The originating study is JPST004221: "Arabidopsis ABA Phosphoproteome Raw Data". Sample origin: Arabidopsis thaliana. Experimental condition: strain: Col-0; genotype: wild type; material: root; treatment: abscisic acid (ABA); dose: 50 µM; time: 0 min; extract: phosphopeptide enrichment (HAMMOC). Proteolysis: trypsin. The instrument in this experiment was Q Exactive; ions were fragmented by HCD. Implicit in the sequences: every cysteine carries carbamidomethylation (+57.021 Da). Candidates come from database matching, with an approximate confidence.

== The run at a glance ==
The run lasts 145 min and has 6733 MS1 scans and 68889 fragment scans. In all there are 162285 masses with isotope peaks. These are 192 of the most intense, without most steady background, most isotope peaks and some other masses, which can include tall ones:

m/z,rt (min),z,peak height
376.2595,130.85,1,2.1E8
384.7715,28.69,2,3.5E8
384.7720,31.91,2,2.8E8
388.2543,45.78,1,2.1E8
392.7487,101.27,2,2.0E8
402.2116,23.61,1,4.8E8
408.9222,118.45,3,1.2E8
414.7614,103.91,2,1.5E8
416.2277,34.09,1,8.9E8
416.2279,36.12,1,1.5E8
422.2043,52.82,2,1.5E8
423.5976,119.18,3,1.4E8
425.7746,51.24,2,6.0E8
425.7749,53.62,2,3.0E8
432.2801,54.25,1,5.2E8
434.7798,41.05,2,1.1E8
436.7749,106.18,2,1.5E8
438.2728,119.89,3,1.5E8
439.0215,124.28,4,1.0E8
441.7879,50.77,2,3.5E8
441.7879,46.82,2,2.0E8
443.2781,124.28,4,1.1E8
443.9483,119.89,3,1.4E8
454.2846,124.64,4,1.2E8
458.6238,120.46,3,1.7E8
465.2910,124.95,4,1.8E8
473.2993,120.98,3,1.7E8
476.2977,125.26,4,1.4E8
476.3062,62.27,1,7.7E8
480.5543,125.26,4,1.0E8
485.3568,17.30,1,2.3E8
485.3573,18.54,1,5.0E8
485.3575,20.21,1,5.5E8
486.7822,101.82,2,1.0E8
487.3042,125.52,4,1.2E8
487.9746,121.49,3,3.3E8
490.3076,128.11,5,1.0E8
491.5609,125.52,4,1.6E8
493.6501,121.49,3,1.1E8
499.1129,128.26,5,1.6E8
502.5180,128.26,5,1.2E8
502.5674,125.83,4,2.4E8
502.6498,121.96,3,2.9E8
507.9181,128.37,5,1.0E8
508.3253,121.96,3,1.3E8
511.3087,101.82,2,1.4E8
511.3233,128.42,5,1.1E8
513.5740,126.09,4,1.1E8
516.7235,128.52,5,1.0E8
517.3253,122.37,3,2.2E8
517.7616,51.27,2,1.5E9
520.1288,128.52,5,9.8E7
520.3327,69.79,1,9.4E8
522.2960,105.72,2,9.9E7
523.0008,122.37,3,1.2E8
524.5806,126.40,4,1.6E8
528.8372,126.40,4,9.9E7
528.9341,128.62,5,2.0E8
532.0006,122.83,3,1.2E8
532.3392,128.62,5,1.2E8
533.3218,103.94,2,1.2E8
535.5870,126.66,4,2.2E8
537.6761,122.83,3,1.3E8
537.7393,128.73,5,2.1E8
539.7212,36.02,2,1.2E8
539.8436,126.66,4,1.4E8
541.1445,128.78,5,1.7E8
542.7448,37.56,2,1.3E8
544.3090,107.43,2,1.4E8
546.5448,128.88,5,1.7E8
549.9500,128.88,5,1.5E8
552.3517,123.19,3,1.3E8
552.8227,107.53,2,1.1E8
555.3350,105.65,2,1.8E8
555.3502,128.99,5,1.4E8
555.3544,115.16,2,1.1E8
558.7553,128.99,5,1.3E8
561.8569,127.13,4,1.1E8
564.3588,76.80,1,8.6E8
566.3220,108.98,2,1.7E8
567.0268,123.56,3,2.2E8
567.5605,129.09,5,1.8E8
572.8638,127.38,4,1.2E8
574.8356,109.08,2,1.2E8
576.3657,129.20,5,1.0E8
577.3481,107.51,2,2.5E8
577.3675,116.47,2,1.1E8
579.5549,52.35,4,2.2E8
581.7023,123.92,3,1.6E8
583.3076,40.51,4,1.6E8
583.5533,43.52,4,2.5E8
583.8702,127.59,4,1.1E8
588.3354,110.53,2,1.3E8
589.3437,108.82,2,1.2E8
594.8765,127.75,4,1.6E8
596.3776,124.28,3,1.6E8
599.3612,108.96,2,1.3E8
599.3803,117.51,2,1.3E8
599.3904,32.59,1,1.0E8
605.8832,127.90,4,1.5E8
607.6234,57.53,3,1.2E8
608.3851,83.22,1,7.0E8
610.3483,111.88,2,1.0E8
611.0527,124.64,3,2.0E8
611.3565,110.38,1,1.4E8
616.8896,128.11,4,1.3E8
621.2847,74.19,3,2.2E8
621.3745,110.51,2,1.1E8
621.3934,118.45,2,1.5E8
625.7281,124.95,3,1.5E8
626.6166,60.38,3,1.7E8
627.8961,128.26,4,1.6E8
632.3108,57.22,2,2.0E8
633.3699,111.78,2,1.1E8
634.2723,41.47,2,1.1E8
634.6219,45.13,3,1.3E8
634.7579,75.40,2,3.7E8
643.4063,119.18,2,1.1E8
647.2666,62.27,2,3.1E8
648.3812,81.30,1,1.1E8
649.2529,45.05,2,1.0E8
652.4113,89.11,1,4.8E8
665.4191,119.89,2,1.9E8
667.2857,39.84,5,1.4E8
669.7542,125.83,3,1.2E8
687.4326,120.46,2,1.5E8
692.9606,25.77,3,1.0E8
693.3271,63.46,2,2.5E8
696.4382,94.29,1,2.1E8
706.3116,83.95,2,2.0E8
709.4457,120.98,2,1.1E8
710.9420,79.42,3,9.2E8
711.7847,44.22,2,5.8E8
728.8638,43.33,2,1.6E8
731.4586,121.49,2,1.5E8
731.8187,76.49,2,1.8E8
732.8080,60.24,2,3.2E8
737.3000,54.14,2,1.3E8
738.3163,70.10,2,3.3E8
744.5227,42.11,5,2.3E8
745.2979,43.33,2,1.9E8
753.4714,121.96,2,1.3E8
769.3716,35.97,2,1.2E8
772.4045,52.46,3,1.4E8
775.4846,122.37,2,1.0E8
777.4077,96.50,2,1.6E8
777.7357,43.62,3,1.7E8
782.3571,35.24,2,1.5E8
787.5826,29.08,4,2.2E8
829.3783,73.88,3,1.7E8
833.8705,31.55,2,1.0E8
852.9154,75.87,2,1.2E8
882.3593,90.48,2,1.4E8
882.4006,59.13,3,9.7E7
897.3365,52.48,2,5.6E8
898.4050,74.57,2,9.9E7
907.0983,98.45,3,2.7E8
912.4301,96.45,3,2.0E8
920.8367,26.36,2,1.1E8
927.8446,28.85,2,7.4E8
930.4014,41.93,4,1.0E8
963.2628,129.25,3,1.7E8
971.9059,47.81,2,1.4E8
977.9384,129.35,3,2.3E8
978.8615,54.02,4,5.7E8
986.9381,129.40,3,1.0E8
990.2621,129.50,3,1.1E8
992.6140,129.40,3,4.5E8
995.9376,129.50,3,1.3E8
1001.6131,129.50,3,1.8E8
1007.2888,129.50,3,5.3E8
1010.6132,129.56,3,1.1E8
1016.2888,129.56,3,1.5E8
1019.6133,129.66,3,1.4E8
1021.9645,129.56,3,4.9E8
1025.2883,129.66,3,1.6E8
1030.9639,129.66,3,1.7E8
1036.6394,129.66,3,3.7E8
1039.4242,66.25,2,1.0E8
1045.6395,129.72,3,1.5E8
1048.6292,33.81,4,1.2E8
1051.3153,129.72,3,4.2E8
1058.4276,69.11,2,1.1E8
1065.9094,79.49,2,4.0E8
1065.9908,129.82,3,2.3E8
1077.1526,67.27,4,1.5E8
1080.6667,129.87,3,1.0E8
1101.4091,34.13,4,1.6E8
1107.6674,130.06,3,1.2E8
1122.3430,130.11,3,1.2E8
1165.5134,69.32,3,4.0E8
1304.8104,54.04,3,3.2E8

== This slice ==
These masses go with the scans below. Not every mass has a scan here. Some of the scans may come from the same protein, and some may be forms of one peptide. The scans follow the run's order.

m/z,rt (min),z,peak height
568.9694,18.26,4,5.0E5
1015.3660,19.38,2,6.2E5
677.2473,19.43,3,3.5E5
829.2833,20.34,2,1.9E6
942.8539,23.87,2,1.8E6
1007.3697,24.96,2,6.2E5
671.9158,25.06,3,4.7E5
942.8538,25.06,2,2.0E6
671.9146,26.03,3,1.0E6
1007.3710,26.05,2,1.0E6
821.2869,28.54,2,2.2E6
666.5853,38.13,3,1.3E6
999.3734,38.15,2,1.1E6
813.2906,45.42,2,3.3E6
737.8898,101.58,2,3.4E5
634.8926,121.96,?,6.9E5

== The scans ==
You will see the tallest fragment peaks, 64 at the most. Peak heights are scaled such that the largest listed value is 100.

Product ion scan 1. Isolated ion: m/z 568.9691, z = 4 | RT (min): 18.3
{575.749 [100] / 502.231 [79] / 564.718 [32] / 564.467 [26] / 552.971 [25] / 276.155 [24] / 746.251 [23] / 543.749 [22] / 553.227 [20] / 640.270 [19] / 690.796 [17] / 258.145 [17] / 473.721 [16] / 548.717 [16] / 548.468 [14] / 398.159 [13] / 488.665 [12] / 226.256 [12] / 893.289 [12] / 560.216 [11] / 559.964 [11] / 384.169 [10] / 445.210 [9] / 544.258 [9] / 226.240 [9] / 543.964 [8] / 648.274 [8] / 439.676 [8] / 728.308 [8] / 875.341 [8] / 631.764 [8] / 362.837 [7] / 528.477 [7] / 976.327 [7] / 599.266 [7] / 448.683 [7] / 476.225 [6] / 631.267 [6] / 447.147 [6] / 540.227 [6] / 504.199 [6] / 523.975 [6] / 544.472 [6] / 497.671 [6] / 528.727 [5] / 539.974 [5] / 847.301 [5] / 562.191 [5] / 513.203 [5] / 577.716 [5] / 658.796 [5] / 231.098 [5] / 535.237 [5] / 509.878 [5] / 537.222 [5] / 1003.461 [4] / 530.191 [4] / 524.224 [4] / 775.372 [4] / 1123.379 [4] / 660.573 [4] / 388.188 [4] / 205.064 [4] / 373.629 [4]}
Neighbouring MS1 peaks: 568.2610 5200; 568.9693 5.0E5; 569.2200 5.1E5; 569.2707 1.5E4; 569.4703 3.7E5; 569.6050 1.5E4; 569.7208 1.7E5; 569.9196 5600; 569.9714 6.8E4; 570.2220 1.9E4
Suggested sequence: SRS(ph)YGDM(ox)TEM(ox)GGGGGGGGRDEK (about even, 55%); alternatively S(ph)RSYGDM(ox)TEM(ox)GGGGGGGGRDEK (less likely, 35%)
Peak identities, assuming the first: 575.75 -> y13++, 502.23 -> y12++, 564.72 -> parent-NH3++++, 564.47 -> parent-H2O++++, 552.97 -> parent-CH4SO++++, 276.16 -> y2+, 746.25 -> b6+, 543.75 -> y13-CH4SO++, 640.27 -> y14++, 690.80 -> y15++, 258.15 -> y2-H2O+, 473.72 -> y11++, 398.16 -> b7-H3PO4++, 488.67 -> b8-H2O++, 893.29 -> b7+, 384.17 -> y13+++, 445.21 -> y10++, 648.27 -> b6-H3PO4+, 631.76 -> y14-NH3++, 976.33 -> b8-H2O+, 448.68 -> b8-H3PO4++, 476.23 -> b4-H3PO4+, 631.27 -> y14-H2O++, 447.15 -> b7++, 544.47 -> parent-H3PO4++++, 497.67 -> b8++, 562.19 -> b9++, 513.20 -> b9-H3PO4++, 658.80 -> y15-CH4SO++, 231.10 -> internal TE, 509.88 -> y16+++, 1003.46 -> y12+, 775.37 -> y8+, 1123.38 -> b9+, 388.19 -> y8++, 205.06 -> internal M(ox)G, 373.63 -> b6++

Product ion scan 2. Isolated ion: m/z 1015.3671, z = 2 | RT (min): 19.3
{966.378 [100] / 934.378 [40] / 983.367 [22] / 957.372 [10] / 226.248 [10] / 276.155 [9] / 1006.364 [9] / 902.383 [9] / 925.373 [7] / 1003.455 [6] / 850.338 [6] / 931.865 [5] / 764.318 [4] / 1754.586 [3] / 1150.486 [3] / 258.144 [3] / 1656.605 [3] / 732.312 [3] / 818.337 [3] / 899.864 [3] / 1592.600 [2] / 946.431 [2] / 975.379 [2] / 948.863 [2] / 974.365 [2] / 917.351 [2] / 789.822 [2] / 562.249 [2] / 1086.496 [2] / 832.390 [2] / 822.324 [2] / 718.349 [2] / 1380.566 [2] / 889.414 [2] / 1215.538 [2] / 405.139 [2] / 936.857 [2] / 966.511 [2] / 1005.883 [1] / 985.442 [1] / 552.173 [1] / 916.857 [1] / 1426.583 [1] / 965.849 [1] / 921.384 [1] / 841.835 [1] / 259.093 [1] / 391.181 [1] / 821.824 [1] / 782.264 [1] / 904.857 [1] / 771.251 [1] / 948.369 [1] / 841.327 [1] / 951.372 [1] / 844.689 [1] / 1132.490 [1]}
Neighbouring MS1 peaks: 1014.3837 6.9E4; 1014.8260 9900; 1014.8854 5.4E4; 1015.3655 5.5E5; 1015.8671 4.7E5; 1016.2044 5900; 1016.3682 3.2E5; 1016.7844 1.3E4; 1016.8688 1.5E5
Suggested sequence: S(ph)YGDM(ox)TEM(ox)GGGGGGGGRDEK (almost certain, 99%)
Peak identities: 966.38 -> parent-H3PO4++, 983.37 -> parent-CH4SO++, 276.16 -> y2+, 1006.36 -> parent-H2O++, 1003.46 -> y12+, 850.34 -> y18++, 931.87 -> y19++, 764.32 -> y16++, 1754.59 -> b18+, 1150.49 -> y13+, 258.14 -> y2-H2O+, 1656.61 -> b18-H3PO4+, 732.31 -> y16-CH4SO++, 818.34 -> y18-CH4SO++, 899.86 -> y19-CH4SO++, 946.43 -> y11+, 789.82 -> y17-CH4SO++, 1086.50 -> y13-CH4SO+, 832.39 -> y9+, 822.32 -> y17++ isotope, 718.35 -> y7+, 1380.57 -> y15+, 889.41 -> y10+, 1215.54 -> y14-CH4SO+, 405.14 -> b4-H3PO4+, 985.44 -> y12-H2O+, 552.17 -> b5-H3PO4+, 841.84 -> y18-NH3++, 391.18 -> y3+, 821.82 -> y17++, 782.26 -> b7-H3PO4+, 841.33 -> y18-H2O++, 1132.49 -> y13-H2O+

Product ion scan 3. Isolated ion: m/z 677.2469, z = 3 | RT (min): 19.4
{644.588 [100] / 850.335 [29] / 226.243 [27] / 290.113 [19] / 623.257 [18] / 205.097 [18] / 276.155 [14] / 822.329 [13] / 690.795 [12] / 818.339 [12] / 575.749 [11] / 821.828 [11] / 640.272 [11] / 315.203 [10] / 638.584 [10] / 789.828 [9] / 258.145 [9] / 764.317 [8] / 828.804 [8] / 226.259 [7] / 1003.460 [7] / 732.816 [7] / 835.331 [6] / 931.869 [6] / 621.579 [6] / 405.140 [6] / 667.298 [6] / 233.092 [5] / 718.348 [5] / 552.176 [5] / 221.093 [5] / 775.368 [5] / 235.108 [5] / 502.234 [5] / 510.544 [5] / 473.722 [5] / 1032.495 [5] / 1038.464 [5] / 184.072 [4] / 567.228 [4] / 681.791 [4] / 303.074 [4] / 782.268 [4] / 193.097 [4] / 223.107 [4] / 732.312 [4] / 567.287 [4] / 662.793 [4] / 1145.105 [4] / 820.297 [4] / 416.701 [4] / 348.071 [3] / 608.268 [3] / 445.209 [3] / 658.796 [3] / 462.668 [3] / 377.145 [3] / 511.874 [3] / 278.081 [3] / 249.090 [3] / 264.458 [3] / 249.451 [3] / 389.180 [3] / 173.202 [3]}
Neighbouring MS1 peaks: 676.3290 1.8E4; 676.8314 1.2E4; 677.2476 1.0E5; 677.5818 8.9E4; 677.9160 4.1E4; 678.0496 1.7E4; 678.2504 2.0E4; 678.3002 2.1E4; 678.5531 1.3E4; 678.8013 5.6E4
The same neutral mass as scan 2, in a different charge state and at about the same time. The peaks in common include scan 2's y2+, y7+, y12+, y16++, y17++, y18++ and y19++.
Suggested sequence: S(ph)YGDM(ox)TEM(ox)GGGGGGGGRDEK (almost certain, 99%)
Peak identities: 644.59 -> parent-H3PO4+++, 850.34 -> y18++, 290.11 -> b3-H3PO4+, 276.16 -> y2+, 822.33 -> y17++ isotope, 690.80 -> y15++, 818.34 -> y18-CH4SO++, 575.75 -> y13++, 821.83 -> y17++, 640.27 -> y14++, 789.83 -> y17-CH4SO++, 258.15 -> y2-H2O+, 764.32 -> y16++, 828.80 -> b18-H3PO4++, 1003.46 -> y12+, 732.82 -> y16-CH4SO++ isotope, 931.87 -> y19++, 621.58 -> y19+++, 405.14 -> b4-H3PO4+, 233.09 -> b2-H3PO4+, 718.35 -> y7+, 552.18 -> b5-H3PO4+, 221.09 -> internal YG, 775.37 -> y8+, 502.23 -> y12++, 473.72 -> y11++, 567.23 -> y18+++, 681.79 -> y15-H2O++, 303.07 -> a2+, 782.27 -> b7-H3PO4+, 193.10 -> internal YG-CO, 732.31 -> y16-CH4SO++, 416.70 -> y9++, 445.21 -> y10++, 658.80 -> y15-CH4SO++, 249.09 -> internal M(ox)T

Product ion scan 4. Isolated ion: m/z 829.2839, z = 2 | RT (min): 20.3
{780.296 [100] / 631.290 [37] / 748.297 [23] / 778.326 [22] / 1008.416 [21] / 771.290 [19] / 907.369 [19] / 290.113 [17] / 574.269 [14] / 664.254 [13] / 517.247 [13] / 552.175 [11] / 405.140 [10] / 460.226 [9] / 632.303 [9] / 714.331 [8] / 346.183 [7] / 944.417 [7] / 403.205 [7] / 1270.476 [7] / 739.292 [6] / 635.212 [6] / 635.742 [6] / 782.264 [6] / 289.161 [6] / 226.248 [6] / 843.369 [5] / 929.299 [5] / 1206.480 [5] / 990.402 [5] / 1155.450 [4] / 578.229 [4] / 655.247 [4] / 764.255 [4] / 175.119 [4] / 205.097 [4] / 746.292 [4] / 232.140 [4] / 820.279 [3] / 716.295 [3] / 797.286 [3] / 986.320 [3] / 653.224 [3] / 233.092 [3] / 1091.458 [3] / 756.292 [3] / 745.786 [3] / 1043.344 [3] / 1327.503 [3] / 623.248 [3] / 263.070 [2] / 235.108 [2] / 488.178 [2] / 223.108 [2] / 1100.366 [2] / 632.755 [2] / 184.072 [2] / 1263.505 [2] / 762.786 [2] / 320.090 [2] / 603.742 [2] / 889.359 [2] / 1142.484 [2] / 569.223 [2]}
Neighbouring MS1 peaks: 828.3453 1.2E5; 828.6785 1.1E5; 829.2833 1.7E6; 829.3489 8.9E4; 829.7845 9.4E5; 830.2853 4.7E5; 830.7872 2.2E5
Relative to scan 3, the neutral mass is about 372.17 Da lighter. Shifted by that mass, divided by the ion's charge: scan 3's y7+ to 346.18 (y4+ here), y8+ to 403.21 (y5+ here), y12+ to 631.29 (y9+ here), y16++ to 578.23 (y13++ here), y17++ to 635.74 (y14++ here).
Suggested sequence: S(ph)YGDM(ox)TEM(ox)GGGGGGGGR (almost certain, 99%)
Peak identities: 780.30 -> parent-H3PO4++, 631.29 -> y9+, 778.33 -> y10+, 1008.42 -> y12+, 907.37 -> y11+, 290.11 -> b3-H3PO4+, 574.27 -> y8+, 664.25 -> y15++, 517.25 -> y7+, 552.18 -> b5-H3PO4+, 405.14 -> b4-H3PO4+, 460.23 -> y6+, 714.33 -> y10-CH4SO+, 346.18 -> y4+, 944.42 -> y12-CH4SO+, 403.21 -> y5+, 1270.48 -> y14+, 635.74 -> y14++, 782.26 -> b7-H3PO4+, 289.16 -> y3+, 843.37 -> y11-CH4SO+, 929.30 -> b8-H3PO4+, 1206.48 -> y14-CH4SO+, 990.40 -> y12-H2O+, 1155.45 -> y13+, 578.23 -> y13++, 655.25 -> y15-H2O++, 175.12 -> y1+, 746.29 -> y16++ isotope, 232.14 -> y2+, 820.28 -> parent-H2O++, 797.29 -> parent-CH4SO++, 986.32 -> b9-H3PO4+, 653.22 -> b6-H3PO4+, 233.09 -> b2-H3PO4+, 1091.46 -> y13-CH4SO+, 745.79 -> y16++, 1043.34 -> b10-H3PO4+, 1327.50 -> y15+, 263.07 -> internal DM(ox), 1100.37 -> b11-H3PO4+, 1263.51 -> y15-CH4SO+, 320.09 -> internal GDM(ox), 603.74 -> y14-CH4SO++, 889.36 -> y11-H2O+, 569.22 -> y13-H2O++

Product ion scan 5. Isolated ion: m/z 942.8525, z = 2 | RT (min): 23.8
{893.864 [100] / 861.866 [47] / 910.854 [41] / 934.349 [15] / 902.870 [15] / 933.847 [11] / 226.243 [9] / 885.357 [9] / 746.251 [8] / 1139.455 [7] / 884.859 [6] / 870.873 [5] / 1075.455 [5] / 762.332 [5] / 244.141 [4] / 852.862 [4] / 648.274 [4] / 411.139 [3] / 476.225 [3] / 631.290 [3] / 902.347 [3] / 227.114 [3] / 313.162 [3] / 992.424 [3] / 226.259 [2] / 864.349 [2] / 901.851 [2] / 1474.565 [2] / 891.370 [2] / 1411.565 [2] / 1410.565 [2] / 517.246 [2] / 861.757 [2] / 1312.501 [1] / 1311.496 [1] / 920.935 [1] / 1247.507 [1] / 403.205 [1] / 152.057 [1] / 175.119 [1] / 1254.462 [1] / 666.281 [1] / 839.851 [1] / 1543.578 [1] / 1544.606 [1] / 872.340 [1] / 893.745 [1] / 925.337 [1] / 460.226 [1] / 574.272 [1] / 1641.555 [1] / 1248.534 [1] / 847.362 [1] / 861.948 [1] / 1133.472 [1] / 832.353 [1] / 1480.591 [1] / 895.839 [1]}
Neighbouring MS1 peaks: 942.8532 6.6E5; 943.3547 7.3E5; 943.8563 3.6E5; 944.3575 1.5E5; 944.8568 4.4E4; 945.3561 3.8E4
Against scan 4, the neutral mass is about 227.14 Da heavier. Shared peaks include that scan's y1+, y5+, y6+, y7+, y8+ and y9+.
Suggested sequence: SRS(ph)YGDM(ox)TEMGGGGGGGGR (almost certain, 98%)
Peak identities: 893.86 -> parent-H3PO4++, 910.85 -> parent-CH4SO++, 934.35 -> parent-NH3++, 933.85 -> parent-H2O++, 746.25 -> b6+, 1139.46 -> y13+, 1075.46 -> y13-CH4SO+, 762.33 -> y10+, 244.14 -> b2+, 648.27 -> b6-H3PO4+, 411.14 -> b3+, 476.23 -> b4-H3PO4+, 631.29 -> y9+, 227.11 -> b2-NH3+, 313.16 -> b3-H3PO4+, 992.42 -> y12+, 1474.57 -> y16+, 891.37 -> y11+, 1411.57 -> y16-CH4SO+ isotope, 1410.57 -> y16-CH4SO+, 517.25 -> y7+, 1312.50 -> y15+ isotope, 1311.50 -> y15+, 1247.51 -> y15-CH4SO+, 403.21 -> y5+, 175.12 -> y1+, 1543.58 -> y17-H3PO4+, 460.23 -> y6+, 574.27 -> y8+, 1641.56 -> y17+

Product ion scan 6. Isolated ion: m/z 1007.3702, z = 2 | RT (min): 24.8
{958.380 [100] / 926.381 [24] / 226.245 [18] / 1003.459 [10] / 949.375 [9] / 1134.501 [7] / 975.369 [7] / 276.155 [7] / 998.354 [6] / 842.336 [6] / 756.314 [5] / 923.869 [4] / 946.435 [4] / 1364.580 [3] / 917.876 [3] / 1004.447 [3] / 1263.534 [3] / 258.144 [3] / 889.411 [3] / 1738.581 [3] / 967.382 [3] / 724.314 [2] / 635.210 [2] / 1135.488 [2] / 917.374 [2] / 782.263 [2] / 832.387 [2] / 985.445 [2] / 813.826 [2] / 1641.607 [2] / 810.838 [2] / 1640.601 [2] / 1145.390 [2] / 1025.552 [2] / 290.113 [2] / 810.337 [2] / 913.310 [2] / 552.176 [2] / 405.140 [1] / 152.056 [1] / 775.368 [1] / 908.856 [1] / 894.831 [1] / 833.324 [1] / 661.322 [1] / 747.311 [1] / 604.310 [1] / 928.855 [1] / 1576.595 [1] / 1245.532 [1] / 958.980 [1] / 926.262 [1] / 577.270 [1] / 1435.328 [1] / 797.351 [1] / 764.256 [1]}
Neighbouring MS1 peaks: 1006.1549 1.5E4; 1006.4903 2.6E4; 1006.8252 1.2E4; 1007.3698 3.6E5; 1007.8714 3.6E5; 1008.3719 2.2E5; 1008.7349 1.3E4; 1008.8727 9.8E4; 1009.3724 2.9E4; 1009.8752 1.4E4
Against scan 3, the neutral mass is about 15.99 Da lighter. The peaks in common include scan 3's y2+, y8+ and y12+. Moved by the same mass, divided by the ion's charge: scan 3's y16++ to 756.31, y17++ to 813.83, y18++ to 842.34, y19++ to 923.87.
Suggested sequence: S(ph)YGDM(ox)TEMGGGGGGGGRDEK (almost certain, 99%)
Peak identities: 958.38 -> parent-H3PO4++, 1003.46 -> y12+, 1134.50 -> y13+, 975.37 -> parent-CH4SO++, 276.16 -> y2+, 998.35 -> parent-H2O++, 842.34 -> y18++, 756.31 -> y16++, 923.87 -> y19++, 946.44 -> y11+, 1364.58 -> y15+, 1263.53 -> y14+, 258.14 -> y2-H2O+, 889.41 -> y10+, 1738.58 -> b18+, 724.31 -> y16-CH4SO++, 782.26 -> b7-H3PO4+, 832.39 -> y9+, 985.45 -> y12-H2O+, 813.83 -> y17++, 1641.61 -> b18-H3PO4+ isotope, 810.84 -> y18-CH4SO++ isotope, 1640.60 -> b18-H3PO4+, 290.11 -> b3-H3PO4+, 810.34 -> y18-CH4SO++, 913.31 -> b8-H3PO4+, 552.18 -> b5-H3PO4+, 405.14 -> b4-H3PO4+, 775.37 -> y8+, 833.32 -> y18-H2O++, 661.32 -> y6+, 747.31 -> y16-H2O++, 604.31 -> y5+, 1245.53 -> y14-H2O+

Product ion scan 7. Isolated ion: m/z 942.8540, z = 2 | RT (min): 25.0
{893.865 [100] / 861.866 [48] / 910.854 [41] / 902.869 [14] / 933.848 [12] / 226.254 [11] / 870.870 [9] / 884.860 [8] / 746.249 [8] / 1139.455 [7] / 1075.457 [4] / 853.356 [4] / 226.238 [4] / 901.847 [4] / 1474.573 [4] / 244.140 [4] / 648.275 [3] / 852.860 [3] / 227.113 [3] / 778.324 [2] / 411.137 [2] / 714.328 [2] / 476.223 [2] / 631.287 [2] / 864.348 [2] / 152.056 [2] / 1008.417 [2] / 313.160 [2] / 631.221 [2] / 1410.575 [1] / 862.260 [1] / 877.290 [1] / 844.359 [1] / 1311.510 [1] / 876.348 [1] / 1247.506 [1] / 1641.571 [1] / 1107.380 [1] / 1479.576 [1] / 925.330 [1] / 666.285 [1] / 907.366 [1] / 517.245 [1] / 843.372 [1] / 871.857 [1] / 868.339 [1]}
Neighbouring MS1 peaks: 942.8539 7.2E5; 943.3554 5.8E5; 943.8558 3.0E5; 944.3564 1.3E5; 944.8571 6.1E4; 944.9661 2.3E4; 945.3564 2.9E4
Same precursor as scan 5. A modification may sit on another residue here, which would move the fragments between the two sites. Recurring here: that scan's b3+, b6+, y7+, y9+, y13+, y15+, y16+ and y17+.
Suggested sequence: SRS(ph)YGDMTEM(ox)GGGGGGGGR (almost certain, 99%)
Peak identities: 893.87 -> parent-H3PO4++, 910.85 -> parent-CH4SO++, 933.85 -> parent-H2O++, 746.25 -> b6+, 1139.46 -> y13+, 1075.46 -> y13-CH4SO+, 1474.57 -> y16+, 244.14 -> b2+, 648.28 -> b6-H3PO4+, 227.11 -> b2-NH3+, 778.32 -> y10+, 411.14 -> b3+, 714.33 -> y10-CH4SO+, 476.22 -> b4-H3PO4+, 631.29 -> y9+, 1008.42 -> y12+, 313.16 -> b3-H3PO4+, 631.22 -> b5+, 1410.58 -> y16-CH4SO+, 877.29 -> b7+, 1311.51 -> y15+, 1247.51 -> y15-CH4SO+, 1641.57 -> y17+, 1107.38 -> b9+, 907.37 -> y11+, 517.25 -> y7+, 843.37 -> y11-CH4SO+

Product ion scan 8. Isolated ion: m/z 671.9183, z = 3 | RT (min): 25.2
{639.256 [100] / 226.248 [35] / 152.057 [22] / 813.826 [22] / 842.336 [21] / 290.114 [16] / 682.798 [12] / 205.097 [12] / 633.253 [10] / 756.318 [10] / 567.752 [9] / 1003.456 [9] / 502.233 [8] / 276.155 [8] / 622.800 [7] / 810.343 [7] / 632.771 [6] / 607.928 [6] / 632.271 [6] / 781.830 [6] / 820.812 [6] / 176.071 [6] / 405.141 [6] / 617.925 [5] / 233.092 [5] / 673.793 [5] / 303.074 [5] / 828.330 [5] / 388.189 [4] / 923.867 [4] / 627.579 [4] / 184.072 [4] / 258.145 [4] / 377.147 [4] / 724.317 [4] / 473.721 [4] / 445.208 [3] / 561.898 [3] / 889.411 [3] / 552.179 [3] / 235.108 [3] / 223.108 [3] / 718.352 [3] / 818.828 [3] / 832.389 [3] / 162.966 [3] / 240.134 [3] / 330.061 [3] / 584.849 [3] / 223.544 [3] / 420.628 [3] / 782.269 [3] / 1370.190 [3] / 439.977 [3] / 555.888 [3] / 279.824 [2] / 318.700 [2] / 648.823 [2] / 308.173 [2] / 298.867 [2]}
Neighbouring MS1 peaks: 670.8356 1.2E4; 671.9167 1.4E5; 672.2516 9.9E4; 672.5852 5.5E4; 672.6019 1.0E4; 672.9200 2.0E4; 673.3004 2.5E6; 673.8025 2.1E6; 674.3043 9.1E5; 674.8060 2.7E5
The same neutral mass as scan 6, in a different charge state and at about the same time. Shared peaks include that scan's y2+, y9+, y10+, y12+, y16++, y17++, y18++ and y19++.
Suggested sequence: S(ph)YGDM(ox)TEMGGGGGGGGRDEK (almost certain, 99%)
Peak identities: 639.26 -> parent-H3PO4+++, 813.83 -> y17++, 842.34 -> y18++, 290.11 -> b3-H3PO4+, 682.80 -> y15++, 756.32 -> y16++, 567.75 -> y13++, 1003.46 -> y12+, 502.23 -> y12++, 276.16 -> y2+, 810.34 -> y18-CH4SO++, 632.77 -> y14++ isotope, 632.27 -> y14++, 781.83 -> y17-CH4SO++, 820.81 -> b18-H3PO4++, 405.14 -> b4-H3PO4+, 233.09 -> b2-H3PO4+, 673.79 -> y15-H2O++, 303.07 -> a2+, 388.19 -> y8++, 923.87 -> y19++, 258.15 -> y2-H2O+, 724.32 -> y16-CH4SO++, 473.72 -> y11++, 445.21 -> y10++, 561.90 -> y18+++, 889.41 -> y10+, 552.18 -> b5-H3PO4+, 718.35 -> y7+, 832.39 -> y9+, 782.27 -> b7-H3PO4+

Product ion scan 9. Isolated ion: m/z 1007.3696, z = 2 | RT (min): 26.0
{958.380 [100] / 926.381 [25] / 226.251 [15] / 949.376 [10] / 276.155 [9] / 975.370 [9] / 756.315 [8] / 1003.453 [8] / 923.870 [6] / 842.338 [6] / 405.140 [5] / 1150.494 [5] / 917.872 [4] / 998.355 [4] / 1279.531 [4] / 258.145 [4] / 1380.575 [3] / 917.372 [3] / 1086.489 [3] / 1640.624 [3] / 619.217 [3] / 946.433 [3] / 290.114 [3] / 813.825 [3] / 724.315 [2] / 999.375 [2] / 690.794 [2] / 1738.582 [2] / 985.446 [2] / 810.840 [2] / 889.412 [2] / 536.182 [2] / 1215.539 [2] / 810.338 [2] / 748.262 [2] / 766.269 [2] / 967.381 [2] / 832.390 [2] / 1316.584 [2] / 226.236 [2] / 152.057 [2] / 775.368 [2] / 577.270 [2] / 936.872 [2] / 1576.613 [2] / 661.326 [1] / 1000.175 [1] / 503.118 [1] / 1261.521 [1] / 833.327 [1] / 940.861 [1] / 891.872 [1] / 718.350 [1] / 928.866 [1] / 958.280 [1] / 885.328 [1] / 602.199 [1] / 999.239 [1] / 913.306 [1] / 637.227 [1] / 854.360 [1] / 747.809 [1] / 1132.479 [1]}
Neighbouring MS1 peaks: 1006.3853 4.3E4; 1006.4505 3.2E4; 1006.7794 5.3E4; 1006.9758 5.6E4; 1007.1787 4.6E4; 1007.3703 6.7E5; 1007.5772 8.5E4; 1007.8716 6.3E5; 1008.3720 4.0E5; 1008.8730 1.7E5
Same precursor as scan 6. A modification may sit on another residue here, which would move the fragments between the two sites. Recurring here: scan 6's y9+, y10+, y11+, y12+, y16++, y17++, y18++ and y19++.
Suggested sequence: S(ph)YGDMTEM(ox)GGGGGGGGRDEK (almost certain, 99%)
Peak identities: 958.38 -> parent-H3PO4++, 276.16 -> y2+, 975.37 -> parent-CH4SO++, 756.32 -> y16++, 1003.45 -> y12+, 923.87 -> y19++, 842.34 -> y18++, 405.14 -> b4-H3PO4+, 1150.49 -> y13+, 998.36 -> parent-H2O++, 1279.53 -> y14+, 258.15 -> y2-H2O+, 1380.58 -> y15+, 1086.49 -> y13-CH4SO+, 946.43 -> y11+, 290.11 -> b3-H3PO4+, 813.83 -> y17++, 724.32 -> y16-CH4SO++, 690.79 -> y15++, 1738.58 -> b18+, 985.45 -> y12-H2O+, 810.84 -> y18-CH4SO++ isotope, 889.41 -> y10+, 536.18 -> b5-H3PO4+, 1215.54 -> y14-CH4SO+, 810.34 -> y18-CH4SO++, 766.27 -> b7-H3PO4+, 832.39 -> y9+, 1316.58 -> y15-CH4SO+, 775.37 -> y8+, 661.33 -> y6+, 503.12 -> b4+, 1261.52 -> y14-H2O+, 833.33 -> y18-H2O++, 891.87 -> y19-CH4SO++, 718.35 -> y7+, 885.33 -> b19-H3PO4++, 913.31 -> b8-H3PO4+, 637.23 -> b6-H3PO4+, 1132.48 -> y13-H2O+

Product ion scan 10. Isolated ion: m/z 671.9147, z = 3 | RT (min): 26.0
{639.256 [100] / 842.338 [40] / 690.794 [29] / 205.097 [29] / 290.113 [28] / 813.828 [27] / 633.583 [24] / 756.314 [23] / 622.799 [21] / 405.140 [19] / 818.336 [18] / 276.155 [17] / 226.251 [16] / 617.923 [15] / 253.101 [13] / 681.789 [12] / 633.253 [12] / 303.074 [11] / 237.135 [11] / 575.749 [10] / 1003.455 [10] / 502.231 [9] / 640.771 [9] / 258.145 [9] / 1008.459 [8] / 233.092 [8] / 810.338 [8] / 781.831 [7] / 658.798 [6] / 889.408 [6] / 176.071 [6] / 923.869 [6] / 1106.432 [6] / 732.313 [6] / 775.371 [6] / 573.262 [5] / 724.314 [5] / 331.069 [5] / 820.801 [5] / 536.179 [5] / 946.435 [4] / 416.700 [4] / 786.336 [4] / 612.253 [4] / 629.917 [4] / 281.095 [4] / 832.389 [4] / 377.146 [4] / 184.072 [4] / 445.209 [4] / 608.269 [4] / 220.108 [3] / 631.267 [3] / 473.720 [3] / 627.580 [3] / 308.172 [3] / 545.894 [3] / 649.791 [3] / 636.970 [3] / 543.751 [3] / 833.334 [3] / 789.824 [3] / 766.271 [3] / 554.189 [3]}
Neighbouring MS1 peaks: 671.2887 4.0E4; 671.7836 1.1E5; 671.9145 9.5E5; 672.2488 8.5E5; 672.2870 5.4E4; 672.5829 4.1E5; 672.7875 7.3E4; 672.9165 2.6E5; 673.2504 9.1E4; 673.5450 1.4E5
Same neutral mass as scan 9, at another charge and at about the same time. Shared peaks include that scan's y10+, y11+, y12+, y15++, y16++, y17++, y18++ and y19++.
Suggested sequence: S(ph)YGDMTEM(ox)GGGGGGGGRDEK (almost certain, 99%)
Peak identities: 639.26 -> parent-H3PO4+++, 842.34 -> y18++, 690.79 -> y15++, 290.11 -> b3-H3PO4+, 813.83 -> y17++, 756.31 -> y16++, 405.14 -> b4-H3PO4+, 276.16 -> y2+, 681.79 -> y15-H2O++, 303.07 -> a2+, 575.75 -> y13++, 1003.46 -> y12+, 502.23 -> y12++, 258.15 -> y2-H2O+, 233.09 -> b2-H3PO4+, 810.34 -> y18-CH4SO++, 781.83 -> y17-CH4SO++, 658.80 -> y15-CH4SO++, 889.41 -> y10+, 923.87 -> y19++, 775.37 -> y8+, 724.31 -> y16-CH4SO++, 331.07 -> b2+, 820.80 -> b18-H3PO4++, 536.18 -> b5-H3PO4+, 946.44 -> y11+, 416.70 -> y9++, 832.39 -> y9+, 445.21 -> y10++, 631.27 -> y14-H2O++, 473.72 -> y11++, 543.75 -> y13-CH4SO++, 833.33 -> y18-H2O++, 766.27 -> b7-H3PO4+

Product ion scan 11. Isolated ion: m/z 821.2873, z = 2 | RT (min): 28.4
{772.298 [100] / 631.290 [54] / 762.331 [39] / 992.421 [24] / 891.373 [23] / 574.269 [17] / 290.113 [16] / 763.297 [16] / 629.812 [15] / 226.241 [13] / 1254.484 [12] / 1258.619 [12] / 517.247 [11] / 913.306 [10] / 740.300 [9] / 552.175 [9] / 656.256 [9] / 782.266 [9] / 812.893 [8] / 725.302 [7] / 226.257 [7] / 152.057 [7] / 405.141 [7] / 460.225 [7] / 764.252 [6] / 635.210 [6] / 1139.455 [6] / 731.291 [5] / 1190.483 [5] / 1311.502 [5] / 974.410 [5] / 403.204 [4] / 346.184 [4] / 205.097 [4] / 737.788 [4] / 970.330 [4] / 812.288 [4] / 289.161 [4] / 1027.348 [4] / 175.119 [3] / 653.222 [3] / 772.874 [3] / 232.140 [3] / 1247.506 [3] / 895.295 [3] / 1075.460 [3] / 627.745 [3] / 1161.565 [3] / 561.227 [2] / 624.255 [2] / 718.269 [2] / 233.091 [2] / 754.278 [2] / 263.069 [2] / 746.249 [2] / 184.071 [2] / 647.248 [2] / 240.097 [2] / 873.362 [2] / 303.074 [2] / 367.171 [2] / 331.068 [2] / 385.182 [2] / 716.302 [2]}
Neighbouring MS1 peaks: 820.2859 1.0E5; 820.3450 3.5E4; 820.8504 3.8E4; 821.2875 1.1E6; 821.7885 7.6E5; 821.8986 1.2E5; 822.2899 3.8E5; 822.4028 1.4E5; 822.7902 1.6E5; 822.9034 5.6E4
Against scan 4, the neutral mass is about 15.99 Da lighter. Recurring here: that scan's y2+, y3+, y4+, y5+, y6+, y7+, y8+ and y9+. Moved by the same mass: scan 4's y10+ to 762.33, y11+ to 891.37, y12+ to 992.42, y13+ to 1139.46, y14+ to 1254.48.
Suggested sequence: S(ph)YGDM(ox)TEMGGGGGGGGR (almost certain, 99%)
Peak identities: 772.30 -> parent-H3PO4++, 631.29 -> y9+, 762.33 -> y10+, 992.42 -> y12+, 891.37 -> y11+, 574.27 -> y8+, 290.11 -> b3-H3PO4+, 1254.48 -> y14+, 517.25 -> y7+, 913.31 -> b8-H3PO4+, 552.18 -> b5-H3PO4+, 656.26 -> y15++, 782.27 -> b7-H3PO4+, 405.14 -> b4-H3PO4+, 460.23 -> y6+, 1139.46 -> y13+, 1190.48 -> y14-CH4SO+, 1311.50 -> y15+, 974.41 -> y12-H2O+, 403.20 -> y5+, 346.18 -> y4+, 737.79 -> y16++, 970.33 -> b9-H3PO4+, 812.29 -> parent-H2O++, 289.16 -> y3+, 1027.35 -> b10-H3PO4+, 175.12 -> y1+, 653.22 -> b6-H3PO4+, 232.14 -> y2+, 1247.51 -> y15-CH4SO+, 1075.46 -> y13-CH4SO+, 627.75 -> y14++, 561.23 -> y13-H2O++, 624.26 -> y15-CH4SO++, 233.09 -> b2-H3PO4+, 263.07 -> internal DM(ox), 647.25 -> y15-H2O++, 873.36 -> y11-H2O+, 303.07 -> a2+, 331.07 -> b2+

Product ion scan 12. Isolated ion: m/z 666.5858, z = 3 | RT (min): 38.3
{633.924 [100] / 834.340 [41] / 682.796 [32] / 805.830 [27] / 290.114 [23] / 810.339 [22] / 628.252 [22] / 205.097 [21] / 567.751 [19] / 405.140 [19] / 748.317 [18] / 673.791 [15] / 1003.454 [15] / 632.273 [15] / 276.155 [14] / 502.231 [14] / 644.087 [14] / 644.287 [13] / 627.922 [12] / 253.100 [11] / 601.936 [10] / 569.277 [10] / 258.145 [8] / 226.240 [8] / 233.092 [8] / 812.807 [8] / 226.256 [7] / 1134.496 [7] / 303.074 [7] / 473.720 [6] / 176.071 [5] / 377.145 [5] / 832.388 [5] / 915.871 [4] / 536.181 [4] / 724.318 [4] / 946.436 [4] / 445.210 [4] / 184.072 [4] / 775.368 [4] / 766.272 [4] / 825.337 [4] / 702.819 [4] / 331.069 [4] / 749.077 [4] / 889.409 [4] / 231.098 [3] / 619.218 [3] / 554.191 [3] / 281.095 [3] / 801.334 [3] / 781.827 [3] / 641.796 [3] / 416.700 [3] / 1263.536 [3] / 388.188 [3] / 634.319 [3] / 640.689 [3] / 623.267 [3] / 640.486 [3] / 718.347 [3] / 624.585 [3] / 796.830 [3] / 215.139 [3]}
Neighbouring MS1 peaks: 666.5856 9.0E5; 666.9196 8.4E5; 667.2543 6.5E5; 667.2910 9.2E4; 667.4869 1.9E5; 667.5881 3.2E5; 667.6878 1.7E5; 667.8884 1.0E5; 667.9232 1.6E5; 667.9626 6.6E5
Against scan 10, the neutral mass is about 15.99 Da lighter. Recurring here: scan 10's y9+, y9++, y10+, y10++, y11+, y11++, y12+ and y12++. Moved by the same mass, divided by the ion's charge: that scan's y13++ to 567.75, y15++ to 682.80, y16++ to 748.32, y17++ to 805.83, y18++ to 834.34.
Suggested sequence: S(ph)YGDMTEMGGGGGGGGRDEK (almost certain, 99%)
Peak identities: 633.92 -> parent-H3PO4+++, 834.34 -> y18++, 682.80 -> y15++, 805.83 -> y17++, 290.11 -> b3-H3PO4+, 567.75 -> y13++, 405.14 -> b4-H3PO4+, 748.32 -> y16++, 673.79 -> y15-H2O++, 1003.45 -> y12+, 632.27 -> y14++, 276.16 -> y2+, 502.23 -> y12++, 258.15 -> y2-H2O+, 233.09 -> b2-H3PO4+, 812.81 -> b18-H3PO4++, 1134.50 -> y13+, 303.07 -> a2+, 473.72 -> y11++, 832.39 -> y9+, 915.87 -> y19++, 536.18 -> b5-H3PO4+, 946.44 -> y11+, 445.21 -> y10++, 775.37 -> y8+, 766.27 -> b7-H3PO4+, 825.34 -> y18-H2O++, 331.07 -> b2+, 889.41 -> y10+, 231.10 -> internal TE, 416.70 -> y9++, 1263.54 -> y14+, 388.19 -> y8++, 623.27 -> y14-H2O++, 718.35 -> y7+, 796.83 -> y17-H2O++

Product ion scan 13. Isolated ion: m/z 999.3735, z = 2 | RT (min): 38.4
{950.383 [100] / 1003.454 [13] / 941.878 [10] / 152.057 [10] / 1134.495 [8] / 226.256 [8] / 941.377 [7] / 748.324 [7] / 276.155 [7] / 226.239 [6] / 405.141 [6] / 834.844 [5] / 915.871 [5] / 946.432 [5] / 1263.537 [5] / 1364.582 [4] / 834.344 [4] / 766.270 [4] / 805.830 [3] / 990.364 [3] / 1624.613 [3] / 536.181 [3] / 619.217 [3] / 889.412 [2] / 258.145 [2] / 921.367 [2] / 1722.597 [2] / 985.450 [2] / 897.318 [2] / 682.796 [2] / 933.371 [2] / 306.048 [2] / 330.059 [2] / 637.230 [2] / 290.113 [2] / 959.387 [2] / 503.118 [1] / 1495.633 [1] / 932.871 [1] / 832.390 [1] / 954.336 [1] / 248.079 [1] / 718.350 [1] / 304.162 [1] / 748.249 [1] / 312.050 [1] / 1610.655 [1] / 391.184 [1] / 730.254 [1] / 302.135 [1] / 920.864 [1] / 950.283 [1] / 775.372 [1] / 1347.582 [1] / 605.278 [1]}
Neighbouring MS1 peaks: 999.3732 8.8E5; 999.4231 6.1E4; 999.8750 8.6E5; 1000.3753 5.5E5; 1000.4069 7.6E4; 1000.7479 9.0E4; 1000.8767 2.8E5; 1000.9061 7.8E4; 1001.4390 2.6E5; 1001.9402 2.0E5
Same neutral mass as scan 12, in a different charge state and at about the same time. The peaks in common include that scan's y12+, y13+, y14+, y15++, y16++, y17++, y18++ and y19++.
Suggested sequence: S(ph)YGDMTEMGGGGGGGGRDEK (almost certain, 99%)
Peak identities: 950.38 -> parent-H3PO4++, 1003.45 -> y12+, 1134.50 -> y13+, 748.32 -> y16++, 276.16 -> y2+, 405.14 -> b4-H3PO4+, 834.84 -> y18++ isotope, 915.87 -> y19++, 946.43 -> y11+, 1263.54 -> y14+, 1364.58 -> y15+, 834.34 -> y18++, 766.27 -> b7-H3PO4+, 805.83 -> y17++, 990.36 -> parent-H2O++, 1624.61 -> b18-H3PO4+, 536.18 -> b5-H3PO4+, 889.41 -> y10+, 258.15 -> y2-H2O+, 1722.60 -> b18+, 985.45 -> y12-H2O+, 897.32 -> b8-H3PO4+, 682.80 -> y15++, 637.23 -> b6-H3PO4+, 290.11 -> b3-H3PO4+, 503.12 -> b4+, 1495.63 -> y16+, 832.39 -> y9+, 954.34 -> b9-H3PO4+, 718.35 -> y7+, 1610.66 -> y17+, 391.18 -> y3+, 775.37 -> y8+

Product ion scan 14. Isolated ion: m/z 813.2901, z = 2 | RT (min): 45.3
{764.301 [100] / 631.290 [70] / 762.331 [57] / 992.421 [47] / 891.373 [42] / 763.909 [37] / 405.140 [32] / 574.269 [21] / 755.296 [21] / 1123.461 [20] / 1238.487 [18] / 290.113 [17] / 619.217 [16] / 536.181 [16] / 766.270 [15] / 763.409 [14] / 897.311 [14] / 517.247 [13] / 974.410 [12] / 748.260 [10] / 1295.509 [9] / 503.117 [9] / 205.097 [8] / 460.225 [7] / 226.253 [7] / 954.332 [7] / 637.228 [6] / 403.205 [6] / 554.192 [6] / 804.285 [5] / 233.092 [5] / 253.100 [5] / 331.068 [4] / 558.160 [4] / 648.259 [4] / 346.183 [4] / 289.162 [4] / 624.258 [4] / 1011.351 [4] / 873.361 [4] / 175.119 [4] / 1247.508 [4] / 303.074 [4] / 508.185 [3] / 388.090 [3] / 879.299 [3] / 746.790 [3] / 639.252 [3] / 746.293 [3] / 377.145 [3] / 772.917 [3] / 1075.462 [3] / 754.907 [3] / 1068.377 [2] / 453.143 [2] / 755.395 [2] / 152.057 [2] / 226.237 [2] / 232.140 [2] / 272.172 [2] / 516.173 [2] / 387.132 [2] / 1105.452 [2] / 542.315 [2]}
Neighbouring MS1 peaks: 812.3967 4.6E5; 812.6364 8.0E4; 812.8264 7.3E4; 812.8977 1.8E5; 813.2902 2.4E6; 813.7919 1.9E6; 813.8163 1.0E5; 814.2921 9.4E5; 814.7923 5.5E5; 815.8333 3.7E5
Relative to scan 11, the neutral mass is about 15.99 Da lighter. Shared peaks include scan 11's y5+, y6+, y7+, y8+, y9+, y10+, y11+ and y12+. Shifted by that mass, divided by the ion's charge: scan 11's y13+ to 1123.46, y14+ to 1238.49, y15+ to 1295.51, y15++ to 648.26.
Suggested sequence: S(ph)YGDMTEMGGGGGGGGR (almost certain, 99%)
Peak identities: 764.30 -> parent-H3PO4++, 631.29 -> y9+, 762.33 -> y10+, 992.42 -> y12+, 891.37 -> y11+, 405.14 -> b4-H3PO4+, 574.27 -> y8+, 1123.46 -> y13+, 1238.49 -> y14+, 290.11 -> b3-H3PO4+, 536.18 -> b5-H3PO4+, 766.27 -> b7-H3PO4+, 897.31 -> b8-H3PO4+, 517.25 -> y7+, 974.41 -> y12-H2O+, 1295.51 -> y15+, 503.12 -> b4+, 460.23 -> y6+, 954.33 -> b9-H3PO4+, 637.23 -> b6-H3PO4+, 403.21 -> y5+, 804.29 -> parent-H2O++, 233.09 -> b2-H3PO4+, 331.07 -> b2+, 648.26 -> y15++, 346.18 -> y4+, 289.16 -> y3+, 1011.35 -> b10-H3PO4+, 873.36 -> y11-H2O+, 175.12 -> y1+, 303.07 -> a2+, 388.09 -> b3+, 639.25 -> y15-H2O++, 1068.38 -> b11-H3PO4+, 232.14 -> y2+, 1105.45 -> y13-H2O+

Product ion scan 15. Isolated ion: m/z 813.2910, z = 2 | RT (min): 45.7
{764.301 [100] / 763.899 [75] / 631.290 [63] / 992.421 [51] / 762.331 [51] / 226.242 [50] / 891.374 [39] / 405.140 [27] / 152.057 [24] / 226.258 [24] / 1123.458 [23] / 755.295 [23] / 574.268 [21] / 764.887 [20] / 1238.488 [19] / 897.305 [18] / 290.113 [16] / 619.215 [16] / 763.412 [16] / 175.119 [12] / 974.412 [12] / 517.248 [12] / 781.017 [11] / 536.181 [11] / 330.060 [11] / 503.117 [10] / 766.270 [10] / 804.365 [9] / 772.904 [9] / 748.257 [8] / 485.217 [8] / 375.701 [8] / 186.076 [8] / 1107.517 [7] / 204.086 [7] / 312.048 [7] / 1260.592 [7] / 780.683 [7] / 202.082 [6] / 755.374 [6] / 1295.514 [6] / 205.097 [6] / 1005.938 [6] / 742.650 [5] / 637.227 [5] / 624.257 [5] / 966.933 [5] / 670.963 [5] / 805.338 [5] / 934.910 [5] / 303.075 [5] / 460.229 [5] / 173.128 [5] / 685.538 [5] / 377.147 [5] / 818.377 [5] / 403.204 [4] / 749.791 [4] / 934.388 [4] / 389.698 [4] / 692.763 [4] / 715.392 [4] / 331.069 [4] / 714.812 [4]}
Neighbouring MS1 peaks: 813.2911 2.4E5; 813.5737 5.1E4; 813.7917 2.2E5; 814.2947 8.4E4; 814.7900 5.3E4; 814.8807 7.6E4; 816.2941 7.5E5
Same precursor as scan 14 and at about the same time. Shared peaks include that scan's y8+, y9+, y10+, y11+, y12+, y13+, y14+ and y15+.
Suggested sequence: S(ph)YGDMTEMGGGGGGGGR (almost certain, 99%)
Peak identities: 764.30 -> parent-H3PO4++, 631.29 -> y9+, 992.42 -> y12+, 762.33 -> y10+, 891.37 -> y11+, 405.14 -> b4-H3PO4+, 1123.46 -> y13+, 574.27 -> y8+, 1238.49 -> y14+, 897.31 -> b8-H3PO4+, 290.11 -> b3-H3PO4+, 175.12 -> y1+, 974.41 -> y12-H2O+, 517.25 -> y7+, 536.18 -> b5-H3PO4+, 503.12 -> b4+, 766.27 -> b7-H3PO4+, 1295.51 -> y15+, 637.23 -> b6-H3PO4+, 303.08 -> a2+, 460.23 -> y6+, 403.20 -> y5+, 331.07 -> b2+

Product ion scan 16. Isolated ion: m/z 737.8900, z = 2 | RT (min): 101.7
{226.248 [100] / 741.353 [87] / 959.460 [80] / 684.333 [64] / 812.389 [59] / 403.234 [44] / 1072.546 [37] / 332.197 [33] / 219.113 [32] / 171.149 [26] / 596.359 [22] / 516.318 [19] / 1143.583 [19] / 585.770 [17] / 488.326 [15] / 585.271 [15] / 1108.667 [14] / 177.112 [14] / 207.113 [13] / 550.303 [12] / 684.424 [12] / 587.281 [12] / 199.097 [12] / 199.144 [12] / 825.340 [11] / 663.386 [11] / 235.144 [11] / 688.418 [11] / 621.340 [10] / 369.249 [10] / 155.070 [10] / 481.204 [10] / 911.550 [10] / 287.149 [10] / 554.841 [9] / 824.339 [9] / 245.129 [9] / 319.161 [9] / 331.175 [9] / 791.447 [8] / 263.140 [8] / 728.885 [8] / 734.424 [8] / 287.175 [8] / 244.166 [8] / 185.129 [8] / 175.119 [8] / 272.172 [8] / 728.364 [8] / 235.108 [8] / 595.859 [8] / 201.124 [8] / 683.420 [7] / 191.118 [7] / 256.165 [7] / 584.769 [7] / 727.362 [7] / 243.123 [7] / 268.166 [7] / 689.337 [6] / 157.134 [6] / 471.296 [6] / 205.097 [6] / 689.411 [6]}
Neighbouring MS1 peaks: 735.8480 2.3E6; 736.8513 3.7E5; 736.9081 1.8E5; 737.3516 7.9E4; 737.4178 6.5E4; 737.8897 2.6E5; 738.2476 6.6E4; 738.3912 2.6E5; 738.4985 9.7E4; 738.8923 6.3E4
Suggested sequence: FALALFAGPPGNN(deam)GK (highly likely, 90%)
Peak identities: 741.35 -> y8+, 959.46 -> y10+, 684.33 -> y7+, 812.39 -> y9+, 403.23 -> b4+, 1072.55 -> y11+, 332.20 -> b3+, 219.11 -> b2+, 516.32 -> b5+, 1143.58 -> y12+, 488.33 -> a5+, 587.28 -> y6+, 663.39 -> b6+, 369.25 -> internal ALAL, 481.20 -> internal PPGNN(deam), 319.16 -> y3+, 791.45 -> b8+, 728.89 -> parent-H2O++, 734.42 -> b7+, 185.13 -> internal AL, 191.12 -> a2+, 256.17 -> internal ALA, 157.13 -> internal AL-CO

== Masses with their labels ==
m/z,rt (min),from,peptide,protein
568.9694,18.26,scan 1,SRS(ph)YGDM(ox)TEM(ox)GGGGGGGGRDEK (site uncertain),At2g25430
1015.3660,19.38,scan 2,S(ph)YGDM(ox)TEM(ox)GGGGGGGGRDEK,At2g25430
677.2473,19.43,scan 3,S(ph)YGDM(ox)TEM(ox)GGGGGGGGRDEK,At2g25430
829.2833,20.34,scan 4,S(ph)YGDM(ox)TEM(ox)GGGGGGGGR,At2g25430
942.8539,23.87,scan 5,SRS(ph)YGDM(ox)TEMGGGGGGGGR,At2g25430
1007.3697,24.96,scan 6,S(ph)YGDM(ox)TEMGGGGGGGGRDEK,At2g25430
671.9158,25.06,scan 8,S(ph)YGDM(ox)TEMGGGGGGGGRDEK,At2g25430
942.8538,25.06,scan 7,SRS(ph)YGDMTEM(ox)GGGGGGGGR,At2g25430
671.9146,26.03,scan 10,S(ph)YGDMTEM(ox)GGGGGGGGRDEK,At2g25430
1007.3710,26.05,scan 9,S(ph)YGDMTEM(ox)GGGGGGGGRDEK,At2g25430
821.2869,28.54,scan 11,S(ph)YGDM(ox)TEMGGGGGGGGR,At2g25430
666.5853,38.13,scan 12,S(ph)YGDMTEMGGGGGGGGRDEK,At2g25430
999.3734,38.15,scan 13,S(ph)YGDMTEMGGGGGGGGRDEK,At2g25430
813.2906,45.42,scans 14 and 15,S(ph)YGDMTEMGGGGGGGGR,At2g25430
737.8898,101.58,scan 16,FALALFAGPPGNN(deam)GK,At2g25430
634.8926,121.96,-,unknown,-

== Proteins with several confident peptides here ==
- Scans 1, 2, 3, 4, 5, 6, 7, 8, 9, 10, 11, 12, 13, 14, 15 and 16: 5 peptides of Putative clathrin assembly protein At2g25430 (At2g25430, Q8LF20). These scans cover residues 219-240 and 454-468 of its 653 residues.